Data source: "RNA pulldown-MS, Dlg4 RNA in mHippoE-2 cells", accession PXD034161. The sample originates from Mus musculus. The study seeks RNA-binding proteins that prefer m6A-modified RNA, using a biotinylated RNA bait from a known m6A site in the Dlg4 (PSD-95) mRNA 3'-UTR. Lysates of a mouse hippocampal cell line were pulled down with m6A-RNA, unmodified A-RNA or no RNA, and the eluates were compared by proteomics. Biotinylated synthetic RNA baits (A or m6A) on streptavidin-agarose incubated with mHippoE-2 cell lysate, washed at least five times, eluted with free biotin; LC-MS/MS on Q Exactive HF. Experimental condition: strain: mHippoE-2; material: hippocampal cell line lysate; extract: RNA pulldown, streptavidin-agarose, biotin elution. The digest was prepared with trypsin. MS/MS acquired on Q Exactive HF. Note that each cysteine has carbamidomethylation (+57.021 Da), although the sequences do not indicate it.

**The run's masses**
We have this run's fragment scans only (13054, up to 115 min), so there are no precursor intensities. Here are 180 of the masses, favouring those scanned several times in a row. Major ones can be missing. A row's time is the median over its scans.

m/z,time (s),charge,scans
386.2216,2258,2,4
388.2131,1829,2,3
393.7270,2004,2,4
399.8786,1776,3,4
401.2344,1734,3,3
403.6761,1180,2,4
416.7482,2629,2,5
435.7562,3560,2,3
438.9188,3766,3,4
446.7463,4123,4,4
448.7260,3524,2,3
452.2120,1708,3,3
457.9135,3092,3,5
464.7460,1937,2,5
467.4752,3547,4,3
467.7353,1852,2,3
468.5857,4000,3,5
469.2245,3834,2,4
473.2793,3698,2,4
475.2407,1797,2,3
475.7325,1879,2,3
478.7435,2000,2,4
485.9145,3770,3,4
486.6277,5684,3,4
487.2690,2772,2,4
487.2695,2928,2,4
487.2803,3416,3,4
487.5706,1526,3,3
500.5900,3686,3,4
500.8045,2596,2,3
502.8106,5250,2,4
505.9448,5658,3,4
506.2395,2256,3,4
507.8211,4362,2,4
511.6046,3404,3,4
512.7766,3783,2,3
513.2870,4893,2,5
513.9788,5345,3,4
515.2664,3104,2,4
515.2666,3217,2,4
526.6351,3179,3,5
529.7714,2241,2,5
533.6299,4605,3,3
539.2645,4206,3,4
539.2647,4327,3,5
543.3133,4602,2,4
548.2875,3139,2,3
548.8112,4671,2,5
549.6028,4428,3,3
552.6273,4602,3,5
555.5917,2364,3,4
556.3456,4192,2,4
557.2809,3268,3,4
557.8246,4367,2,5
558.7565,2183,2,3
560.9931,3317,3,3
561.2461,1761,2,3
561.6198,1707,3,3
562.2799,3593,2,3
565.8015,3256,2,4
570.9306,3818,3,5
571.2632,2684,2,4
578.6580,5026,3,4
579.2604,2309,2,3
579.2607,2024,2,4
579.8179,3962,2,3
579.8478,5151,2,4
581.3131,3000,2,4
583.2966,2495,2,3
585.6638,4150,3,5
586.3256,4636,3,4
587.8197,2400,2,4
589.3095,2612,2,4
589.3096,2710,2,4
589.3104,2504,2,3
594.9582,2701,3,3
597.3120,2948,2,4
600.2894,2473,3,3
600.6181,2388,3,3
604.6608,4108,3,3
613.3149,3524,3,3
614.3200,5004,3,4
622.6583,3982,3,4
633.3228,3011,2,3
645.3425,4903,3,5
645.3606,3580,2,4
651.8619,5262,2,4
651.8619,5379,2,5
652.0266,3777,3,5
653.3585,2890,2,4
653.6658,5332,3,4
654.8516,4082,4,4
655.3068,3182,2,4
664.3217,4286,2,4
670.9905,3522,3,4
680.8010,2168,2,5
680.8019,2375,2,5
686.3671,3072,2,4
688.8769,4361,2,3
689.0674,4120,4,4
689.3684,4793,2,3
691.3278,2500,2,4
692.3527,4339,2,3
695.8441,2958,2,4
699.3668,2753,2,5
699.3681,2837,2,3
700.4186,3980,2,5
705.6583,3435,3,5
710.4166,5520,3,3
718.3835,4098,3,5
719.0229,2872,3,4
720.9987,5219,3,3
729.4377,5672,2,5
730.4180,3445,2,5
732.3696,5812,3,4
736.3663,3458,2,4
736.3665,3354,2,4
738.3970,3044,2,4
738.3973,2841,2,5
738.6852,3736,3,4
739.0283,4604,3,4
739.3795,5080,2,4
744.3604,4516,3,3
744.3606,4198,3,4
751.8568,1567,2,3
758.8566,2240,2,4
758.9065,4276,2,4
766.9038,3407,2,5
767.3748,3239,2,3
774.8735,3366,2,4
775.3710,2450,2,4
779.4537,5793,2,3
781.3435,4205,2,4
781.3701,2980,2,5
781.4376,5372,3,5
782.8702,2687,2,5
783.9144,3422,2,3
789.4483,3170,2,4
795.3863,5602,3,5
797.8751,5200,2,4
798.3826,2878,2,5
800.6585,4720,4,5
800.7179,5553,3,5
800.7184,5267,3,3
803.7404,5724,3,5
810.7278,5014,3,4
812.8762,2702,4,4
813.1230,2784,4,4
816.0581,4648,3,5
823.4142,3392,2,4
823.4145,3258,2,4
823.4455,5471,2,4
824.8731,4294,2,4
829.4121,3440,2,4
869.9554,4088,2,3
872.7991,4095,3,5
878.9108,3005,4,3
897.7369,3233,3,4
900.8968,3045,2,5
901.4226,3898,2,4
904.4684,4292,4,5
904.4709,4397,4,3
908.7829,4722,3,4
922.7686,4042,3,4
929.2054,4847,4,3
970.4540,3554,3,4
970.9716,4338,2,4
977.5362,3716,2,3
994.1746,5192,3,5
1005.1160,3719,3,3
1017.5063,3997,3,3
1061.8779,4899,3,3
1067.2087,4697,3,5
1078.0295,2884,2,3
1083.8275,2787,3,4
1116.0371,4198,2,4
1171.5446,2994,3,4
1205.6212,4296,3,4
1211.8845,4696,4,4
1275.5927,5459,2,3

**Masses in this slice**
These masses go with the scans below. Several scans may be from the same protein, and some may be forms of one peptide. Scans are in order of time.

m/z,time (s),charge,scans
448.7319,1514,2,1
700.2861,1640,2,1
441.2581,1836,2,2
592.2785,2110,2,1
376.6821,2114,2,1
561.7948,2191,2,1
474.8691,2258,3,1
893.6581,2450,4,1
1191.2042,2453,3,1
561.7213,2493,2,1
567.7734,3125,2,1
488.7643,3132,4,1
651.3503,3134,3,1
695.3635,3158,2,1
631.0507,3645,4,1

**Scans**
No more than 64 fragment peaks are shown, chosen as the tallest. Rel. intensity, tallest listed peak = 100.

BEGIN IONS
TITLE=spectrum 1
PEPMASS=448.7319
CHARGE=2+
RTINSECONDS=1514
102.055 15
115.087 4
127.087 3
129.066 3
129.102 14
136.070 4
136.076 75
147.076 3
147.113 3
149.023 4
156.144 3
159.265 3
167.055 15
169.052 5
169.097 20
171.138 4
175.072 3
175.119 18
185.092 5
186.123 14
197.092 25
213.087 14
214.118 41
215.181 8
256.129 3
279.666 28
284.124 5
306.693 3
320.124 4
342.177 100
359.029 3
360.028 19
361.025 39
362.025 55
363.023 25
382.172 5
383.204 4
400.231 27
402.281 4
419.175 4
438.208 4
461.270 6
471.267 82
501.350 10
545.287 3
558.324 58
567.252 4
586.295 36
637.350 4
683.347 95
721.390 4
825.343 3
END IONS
Ion assignments:
169.097 internal-AP
175.119 y(1)
185.092 internal-PD-CO
186.123 a(2)
197.092 b(2)-NH3
213.087 internal-PD
214.118 b(2)
284.124 internal-PDA
342.177 y(6) 2+
383.204 y(3)-NH3
400.231 y(3)
471.267 y(4)
586.295 y(5)
683.347 y(6)
Top hit: VNPDAPQR
Estimated probability: 0.99

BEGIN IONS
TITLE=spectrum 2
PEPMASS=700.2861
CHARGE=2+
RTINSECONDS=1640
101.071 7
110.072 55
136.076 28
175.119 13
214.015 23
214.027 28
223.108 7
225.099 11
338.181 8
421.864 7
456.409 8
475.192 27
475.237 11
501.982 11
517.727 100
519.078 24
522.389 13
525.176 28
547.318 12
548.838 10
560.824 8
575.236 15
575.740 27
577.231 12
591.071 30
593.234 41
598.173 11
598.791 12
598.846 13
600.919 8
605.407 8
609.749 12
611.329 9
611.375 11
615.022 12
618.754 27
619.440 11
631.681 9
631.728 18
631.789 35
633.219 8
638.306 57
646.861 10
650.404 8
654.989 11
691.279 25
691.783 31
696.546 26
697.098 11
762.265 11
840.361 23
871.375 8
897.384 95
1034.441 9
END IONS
Ion assignments:
110.072 imm. H
136.076 imm. Y
175.119 y(1)
223.108 a(2)
338.181 y(2)
475.237 y(3)
517.727 y(8) 2+
575.236 y(9) 2+
609.749 y(10)-H2O 2+
618.754 y(10) 2+
638.306 y(4)
691.279 parent-H2O 2+
691.783 parent-H2O 2+ isotope
762.265 b(7)
840.361 y(6)
897.384 y(7)
1034.441 y(8)
Top hit: YSDHGSDYHYR
Estimated probability: 0.99

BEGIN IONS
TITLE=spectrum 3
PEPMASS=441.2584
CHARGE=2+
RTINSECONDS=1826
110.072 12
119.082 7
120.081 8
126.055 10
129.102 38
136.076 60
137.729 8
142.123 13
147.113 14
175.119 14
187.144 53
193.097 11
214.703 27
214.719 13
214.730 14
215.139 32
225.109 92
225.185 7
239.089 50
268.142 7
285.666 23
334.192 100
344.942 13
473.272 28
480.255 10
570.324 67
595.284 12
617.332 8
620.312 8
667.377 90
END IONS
Ion assignments:
129.102 y(1)-H2O
147.113 y(1)
187.144 a(2)
215.139 b(2)
285.666 y(6) 2+
334.192 y(7) 2+
473.272 y(5)
570.324 y(6)
667.377 y(7)
Top hit: ITPPPGATK
Estimated probability: 0.99

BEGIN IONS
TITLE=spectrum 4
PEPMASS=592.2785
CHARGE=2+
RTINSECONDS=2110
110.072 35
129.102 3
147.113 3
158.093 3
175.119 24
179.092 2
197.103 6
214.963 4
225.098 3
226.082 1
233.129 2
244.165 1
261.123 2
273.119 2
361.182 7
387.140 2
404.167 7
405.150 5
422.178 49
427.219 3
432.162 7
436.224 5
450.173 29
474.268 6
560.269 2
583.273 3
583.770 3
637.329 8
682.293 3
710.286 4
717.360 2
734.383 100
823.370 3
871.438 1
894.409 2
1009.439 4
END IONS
Ion assignments:
110.072 imm. H
158.093 y(1)-NH3
175.119 y(1)
197.103 internal-SH-CO
225.098 internal-SH
226.082 b(2)
233.129 internal-PY-CO
261.123 internal-PY
273.119 y(2)-NH3
361.182 y(3)
422.178 a(4)
427.219 y(7)-H2O 2+
432.162 b(4)-H2O
436.224 y(7) 2+
450.173 b(4)
474.268 y(4)
560.269 internal-PYLAD
583.273 parent-H2O 2+
583.770 parent-NH3 2+
637.329 y(5)
682.293 a(6)
710.286 b(6)
717.360 y(6)-NH3
734.383 y(6)
823.370 b(7)
871.438 y(7)
894.409 b(8)
1009.439 b(9)
Top hit: [Gln->pyro-Glu]-QNSHPYLADR
Estimated probability: 0.99

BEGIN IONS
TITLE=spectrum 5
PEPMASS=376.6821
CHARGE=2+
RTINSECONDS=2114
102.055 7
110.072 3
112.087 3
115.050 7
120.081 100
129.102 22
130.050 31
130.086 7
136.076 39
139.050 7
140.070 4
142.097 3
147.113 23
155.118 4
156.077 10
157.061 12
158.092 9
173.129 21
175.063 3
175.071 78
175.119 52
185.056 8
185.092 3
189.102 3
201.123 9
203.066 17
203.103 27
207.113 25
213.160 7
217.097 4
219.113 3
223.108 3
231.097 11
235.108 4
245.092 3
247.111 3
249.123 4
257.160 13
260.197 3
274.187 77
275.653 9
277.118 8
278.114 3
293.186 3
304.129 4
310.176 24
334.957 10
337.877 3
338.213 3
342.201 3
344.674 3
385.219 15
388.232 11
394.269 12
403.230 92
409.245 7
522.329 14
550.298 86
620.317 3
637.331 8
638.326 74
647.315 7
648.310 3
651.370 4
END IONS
Ion assignments: -
Top hit: no peptide assigned

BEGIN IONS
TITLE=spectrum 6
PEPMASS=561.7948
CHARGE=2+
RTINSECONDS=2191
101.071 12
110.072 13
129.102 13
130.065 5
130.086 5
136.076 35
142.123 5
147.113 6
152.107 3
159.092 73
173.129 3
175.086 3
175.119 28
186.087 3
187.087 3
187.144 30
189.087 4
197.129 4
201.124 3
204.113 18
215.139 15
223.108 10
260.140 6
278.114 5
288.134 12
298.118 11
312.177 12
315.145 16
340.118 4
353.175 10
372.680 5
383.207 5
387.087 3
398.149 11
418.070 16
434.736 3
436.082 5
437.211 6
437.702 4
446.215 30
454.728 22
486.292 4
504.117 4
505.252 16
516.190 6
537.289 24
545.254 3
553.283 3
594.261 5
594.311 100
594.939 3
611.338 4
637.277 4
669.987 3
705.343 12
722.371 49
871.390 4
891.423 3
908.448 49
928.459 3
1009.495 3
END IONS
Ion assignments:
101.071 imm. Q
110.072 imm. H
159.092 imm. W
175.119 y(1)
186.087 internal-QG
187.144 a(2)
197.129 b(2)-H2O
215.139 b(2)
260.140 internal-TW-CO
288.134 internal-TW
312.177 y(2)
315.145 internal-WQ
353.175 y(6)-NH3 2+
383.207 b(3)-H2O
446.215 y(7)-NH3 2+
454.728 y(7) 2+
505.252 y(8) 2+
537.289 y(4)
553.283 parent-NH3 2+
594.311 y(5)
705.343 y(6)-NH3
722.371 y(6)
891.423 y(7)-NH3
908.448 y(7)
1009.495 y(8)
Top hit: LTWQGPQHR
Estimated probability: 0.99

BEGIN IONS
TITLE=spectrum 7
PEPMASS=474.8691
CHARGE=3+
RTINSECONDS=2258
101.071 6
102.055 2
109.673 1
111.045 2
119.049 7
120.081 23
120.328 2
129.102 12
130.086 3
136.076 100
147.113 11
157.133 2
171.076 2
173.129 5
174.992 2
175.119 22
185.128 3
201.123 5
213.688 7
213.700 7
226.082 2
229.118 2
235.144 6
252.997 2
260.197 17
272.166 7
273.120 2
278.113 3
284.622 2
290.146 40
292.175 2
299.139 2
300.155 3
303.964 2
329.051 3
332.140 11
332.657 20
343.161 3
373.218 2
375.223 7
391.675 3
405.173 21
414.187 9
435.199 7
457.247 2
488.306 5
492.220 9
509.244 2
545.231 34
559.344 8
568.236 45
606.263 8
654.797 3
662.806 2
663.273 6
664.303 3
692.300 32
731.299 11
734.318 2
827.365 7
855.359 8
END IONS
Ion assignments:
102.055 imm. E
120.081 imm. F
136.076 imm. Y
175.119 y(1)
273.120 b(5) 2+
284.622 y(4) 2+
290.146 y(2)
405.173 y(3)
545.231 b(5)
568.236 y(4)
664.303 a(6)
692.300 b(6)
731.299 y(5)
827.365 a(7)
855.359 b(7)
Top hit: GSREDFYYDDR
Estimated probability: 0.99
Likely co-fragmented peptide: RYDGNQQALDLK (3+), giving y(1) 147.113, y(2) 260.197, y(3) 375.223, b(3) 435.199, y(4) 488.306, b(4) 492.220, y(5) 559.344, b(5) 606.263, b(6) 734.318

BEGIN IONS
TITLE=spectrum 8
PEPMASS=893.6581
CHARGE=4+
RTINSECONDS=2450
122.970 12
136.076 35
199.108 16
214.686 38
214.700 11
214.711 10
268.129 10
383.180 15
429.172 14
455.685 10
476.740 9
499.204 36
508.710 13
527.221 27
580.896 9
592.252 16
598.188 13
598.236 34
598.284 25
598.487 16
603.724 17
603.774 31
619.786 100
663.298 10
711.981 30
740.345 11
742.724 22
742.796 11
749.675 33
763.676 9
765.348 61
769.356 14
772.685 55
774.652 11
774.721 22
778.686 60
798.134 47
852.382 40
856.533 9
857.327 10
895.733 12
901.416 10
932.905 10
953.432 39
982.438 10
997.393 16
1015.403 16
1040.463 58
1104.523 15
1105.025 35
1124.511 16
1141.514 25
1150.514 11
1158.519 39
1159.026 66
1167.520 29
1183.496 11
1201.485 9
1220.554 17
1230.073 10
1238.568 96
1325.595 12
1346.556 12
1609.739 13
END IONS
Ion assignments:
136.076 imm. Y
199.108 internal-PT
383.180 y(6) 2+
429.172 b(9) 2+
455.685 b(10)-H2O 2+
499.204 b(11)-H2O 2+
527.221 b(6)
592.252 b(13)-H2O 2+
619.786 y(11) 2+
663.298 y(12) 2+
711.981 b(21) 3+
749.675 b(22) 3+
765.348 y(6)
778.686 b(23) 3+
852.382 y(7)
857.327 b(9)
953.432 y(8)
997.393 b(11)-H2O
1015.403 b(11)
1040.463 y(9)
1104.523 y(20) 2+
1105.025 y(20) 2+ isotope
1141.514 y(10)
1158.519 b(23)-H2O 2+
1159.026 b(23)-NH3 2+
1167.520 b(23) 2+
1183.496 b(13)-H2O
1220.554 y(11)-H2O
1238.568 y(11)
1325.595 y(12)
1346.556 b(14)-H2O
1609.739 y(15)
Top hit: SGSSHASQDASVSYPQHHVGNLSPTSTSPNSYER
Estimated probability: 0.90

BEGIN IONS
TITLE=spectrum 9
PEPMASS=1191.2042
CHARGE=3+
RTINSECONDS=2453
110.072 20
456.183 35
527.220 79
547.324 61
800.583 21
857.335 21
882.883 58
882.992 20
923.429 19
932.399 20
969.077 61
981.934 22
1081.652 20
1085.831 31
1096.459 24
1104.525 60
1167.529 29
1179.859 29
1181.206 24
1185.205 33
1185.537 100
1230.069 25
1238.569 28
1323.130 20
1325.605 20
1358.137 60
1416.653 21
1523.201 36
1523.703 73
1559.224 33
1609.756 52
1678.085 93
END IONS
The same neutral mass as scan 8, in a different charge state and at about the same time. Recurring here: that scan's b(6), b(9), b(23) 2+, y(11), y(12), y(15) and y(20) 2+.
Ion assignments:
110.072 imm. H
456.183 b(5)
527.220 b(6)
857.335 b(9)
923.429 y(17) 2+
932.399 b(18) 2+
981.934 b(19) 2+
1096.459 b(12)-H2O
1104.525 y(20) 2+
1167.529 b(23) 2+
1185.205 parent-H2O 3+
1185.537 parent-NH3 3+
1238.569 y(11)
1325.605 y(12)
1358.137 y(25) 2+
1523.201 y(28) 2+
1523.703 y(28) 2+ isotope
1609.756 y(15)
Top hit: SGSSHASQDASVSYPQHHVGNLSPTSTSPNSYER
Estimated probability: 0.90

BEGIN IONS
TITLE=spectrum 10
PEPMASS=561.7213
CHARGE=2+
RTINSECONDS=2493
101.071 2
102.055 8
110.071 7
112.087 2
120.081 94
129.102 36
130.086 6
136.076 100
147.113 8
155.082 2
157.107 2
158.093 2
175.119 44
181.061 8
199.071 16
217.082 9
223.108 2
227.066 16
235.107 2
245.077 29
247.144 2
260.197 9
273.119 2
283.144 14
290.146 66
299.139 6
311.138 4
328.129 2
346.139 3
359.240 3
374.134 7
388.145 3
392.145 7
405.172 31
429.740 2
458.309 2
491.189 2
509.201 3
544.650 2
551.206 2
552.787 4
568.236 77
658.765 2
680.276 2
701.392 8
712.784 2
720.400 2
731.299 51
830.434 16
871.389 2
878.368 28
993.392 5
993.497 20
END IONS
Against scan 7, this peptide measures about 300.16 Da lighter. Shared peaks include scan 7's y(1), y(2), y(3), y(4) and y(5). Shifted by that mass: that scan's b(5) to 245.077 (b(2) here), b(6) to 392.145 (b(3) here).
Ion assignments:
102.055 a(1)
112.087 imm. R-NH3
120.081 imm. F
136.076 imm. Y
157.107 y(1)-H2O
158.093 y(1)-NH3
175.119 y(1)
217.082 a(2)
227.066 b(2)-H2O
245.077 b(2)
273.119 y(2)-NH3
283.144 internal-FY-CO
290.146 y(2)
311.138 internal-FY
374.134 b(3)-H2O
388.145 y(3)-NH3
392.145 b(3)
405.172 y(3)
551.206 y(4)-NH3
568.236 y(4)
731.299 y(5)
878.368 y(6)
993.392 y(7)
Top hit: EDFYYDDR
Estimated probability: 0.99

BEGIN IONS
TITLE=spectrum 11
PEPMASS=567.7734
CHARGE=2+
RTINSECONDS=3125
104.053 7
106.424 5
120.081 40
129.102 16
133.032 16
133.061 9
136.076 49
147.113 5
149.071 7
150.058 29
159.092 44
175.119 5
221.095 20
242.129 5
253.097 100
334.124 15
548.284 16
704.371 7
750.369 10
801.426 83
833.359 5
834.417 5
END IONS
Ion assignments:
104.053 imm. M
129.102 y(1)-H2O
147.113 y(1)
159.092 imm. W
334.124 b(2)
548.284 y(4)
704.371 y(6)
801.426 y(7)
Top hit: WM[Oxidation]PGVSQWK
Estimated probability: 0.99

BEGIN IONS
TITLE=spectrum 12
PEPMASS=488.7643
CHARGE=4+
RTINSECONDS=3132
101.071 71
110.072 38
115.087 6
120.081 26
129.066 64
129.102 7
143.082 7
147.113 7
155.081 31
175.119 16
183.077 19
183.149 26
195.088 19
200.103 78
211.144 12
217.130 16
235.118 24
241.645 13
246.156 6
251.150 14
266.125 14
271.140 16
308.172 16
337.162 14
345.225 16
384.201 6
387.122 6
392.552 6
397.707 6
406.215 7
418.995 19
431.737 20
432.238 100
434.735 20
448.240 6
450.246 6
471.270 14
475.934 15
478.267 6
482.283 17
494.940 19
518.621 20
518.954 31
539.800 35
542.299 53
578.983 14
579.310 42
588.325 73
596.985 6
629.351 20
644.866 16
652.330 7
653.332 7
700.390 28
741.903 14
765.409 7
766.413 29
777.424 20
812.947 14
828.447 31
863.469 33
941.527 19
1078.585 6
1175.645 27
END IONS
Ion assignments:
101.071 a(2)
110.072 imm. H
115.087 internal-AA-CO
120.081 imm. F
129.066 b(2)
143.082 internal-AA
175.119 y(1)
183.149 internal-LP-CO
195.088 internal-GH
200.103 b(3)
211.144 internal-LP
235.118 internal-PH
241.645 y(4) 2+
246.156 y(2)
251.150 internal-HL
266.125 internal-AGH
271.140 internal-AAQ
308.172 internal-GHL
337.162 internal-AAGH
345.225 y(3)
384.201 internal-FHV
392.552 y(10) 3+
406.215 y(7)-NH3 2+
450.246 internal-HLQA
471.270 y(8) 2+
475.934 y(12) 3+
482.283 y(4)
494.940 y(13) 3+
518.621 y(14) 3+
518.954 y(14) 3+ isotope
539.800 y(9) 2+
542.299 y(15) 3+
588.325 y(10) 2+
629.351 y(5)
644.866 y(11) 2+
700.390 y(6)
741.903 y(13) 2+
777.424 y(14) 2+
812.947 y(15) 2+
828.447 y(7)
941.527 y(8)
1078.585 y(9)
1175.645 y(10)
Top hit: GAAQAAGHLPHLQAFHVAR
Estimated probability: 0.99

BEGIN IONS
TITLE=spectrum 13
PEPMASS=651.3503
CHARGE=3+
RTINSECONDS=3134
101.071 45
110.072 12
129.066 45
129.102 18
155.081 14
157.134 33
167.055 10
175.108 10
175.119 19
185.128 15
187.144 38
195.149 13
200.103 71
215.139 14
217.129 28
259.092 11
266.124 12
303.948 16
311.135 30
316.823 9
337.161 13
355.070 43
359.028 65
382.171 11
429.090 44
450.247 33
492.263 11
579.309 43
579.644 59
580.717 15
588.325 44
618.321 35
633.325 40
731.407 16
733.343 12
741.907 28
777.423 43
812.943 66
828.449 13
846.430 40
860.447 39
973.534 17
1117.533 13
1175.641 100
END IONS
The same neutral mass as scan 12, at another charge and at about the same time. Recurring here: scan 12's b(3), y(1), y(7), y(10), y(10) 2+, y(13) 2+, y(14) 2+ and y(15) 2+.
Ion assignments:
101.071 a(2)
110.072 imm. H
129.066 b(2)
175.119 y(1)
200.103 b(3)
266.124 internal-AGH
311.135 b(4)-NH3
337.161 internal-AAGH
382.171 b(5)-NH3
450.247 internal-HLQA
588.325 y(10) 2+
618.321 b(13)-NH3 2+
741.907 y(13) 2+
777.423 y(14) 2+
812.943 y(15) 2+
828.449 y(7)
1175.641 y(10)
Top hit: GAAQAAGHLPHLQAFHVAR
Estimated probability: 0.90

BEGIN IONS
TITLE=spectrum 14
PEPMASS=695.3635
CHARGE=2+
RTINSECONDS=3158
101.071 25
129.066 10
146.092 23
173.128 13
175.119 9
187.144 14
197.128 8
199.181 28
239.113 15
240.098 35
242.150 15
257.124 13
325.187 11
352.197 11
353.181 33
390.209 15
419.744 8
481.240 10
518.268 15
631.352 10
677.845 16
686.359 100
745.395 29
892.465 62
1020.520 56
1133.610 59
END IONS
Ion assignments:
101.071 a(1)
175.119 y(1)
239.113 b(2)-H2O
240.098 b(2)-NH3
242.150 internal-QL
257.124 b(2)
352.197 b(3)-H2O
353.181 b(3)-NH3
390.209 y(3)
481.240 b(4)-NH3
518.268 y(4)
631.352 y(5)
686.359 parent-H2O 2+
745.395 y(6)
892.465 y(7)
1020.520 y(8)
1133.610 y(9)
Top hit: QQLQFNLQNTR
Estimated probability: 0.99

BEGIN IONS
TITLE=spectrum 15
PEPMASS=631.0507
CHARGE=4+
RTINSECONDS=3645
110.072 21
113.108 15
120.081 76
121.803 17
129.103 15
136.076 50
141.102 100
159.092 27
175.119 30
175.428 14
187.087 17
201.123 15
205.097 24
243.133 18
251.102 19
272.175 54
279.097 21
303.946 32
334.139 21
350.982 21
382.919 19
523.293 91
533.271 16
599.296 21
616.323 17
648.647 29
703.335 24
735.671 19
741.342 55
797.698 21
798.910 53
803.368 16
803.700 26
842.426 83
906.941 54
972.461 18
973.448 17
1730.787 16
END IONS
Ion assignments:
110.072 imm. H
120.081 imm. F
136.076 imm. Y
159.092 imm. W
175.119 y(1)
251.102 internal-DY-CO
272.175 a(2)
279.097 internal-DY
334.139 internal-ADF
523.293 y(8) 2+
616.323 y(10) 2+
648.647 y(16) 3+
741.342 y(18) 3+
798.910 y(13) 2+
803.368 y(19) 3+
803.700 y(19) 3+ isotope
842.426 y(14) 2+
906.941 y(15) 2+
972.461 y(16) 2+
Top hit: IWDYMESHDIADFPRPVHHR
Estimated probability: 0.90

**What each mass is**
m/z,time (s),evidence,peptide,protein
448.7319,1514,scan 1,VNPDAPQR,Mthfsd
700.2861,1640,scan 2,YSDHGSDYHYR,Rbm7
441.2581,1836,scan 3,ITPPPGATK,Mthfsd
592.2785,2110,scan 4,[Gln->pyro-Glu]-QNSHPYLADR,Rbm7
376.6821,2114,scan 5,not assigned,-
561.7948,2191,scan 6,LTWQGPQHR,Mthfsd
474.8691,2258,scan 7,GSREDFYYDDR,Rbm7
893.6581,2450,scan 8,SGSSHASQDASVSYPQHHVGNLSPTSTSPNSYER,Rbm7
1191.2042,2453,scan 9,SGSSHASQDASVSYPQHHVGNLSPTSTSPNSYER,Rbm7
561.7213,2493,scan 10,EDFYYDDR,Rbm7
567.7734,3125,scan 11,WM[Oxidation]PGVSQWK,Nsun2
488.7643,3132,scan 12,GAAQAAGHLPHLQAFHVAR,Mthfsd
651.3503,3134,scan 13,GAAQAAGHLPHLQAFHVAR,Mthfsd
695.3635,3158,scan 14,QQLQFNLQNTR,Arhgap42
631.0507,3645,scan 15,IWDYMESHDIADFPRPVHHR,Mthfsd

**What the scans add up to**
- Scans 1, 3, 6, 12, 13 and 15: 5 peptides of Methenyltetrahydrofolate synthase domain-containing protein (Mthfsd, Q3URQ7). These scans cover residues 16-35, 41-59, 63-70, 98-106 and 326-334 of its 372 residues.
- Scans 2, 4, 7, 8, 9 and 10: 5 peptides of RNA-binding protein 7 (Rbm7, Q9CQT2). These scans cover residues 86-119, 201-210 and 218-239 of its 265 residues.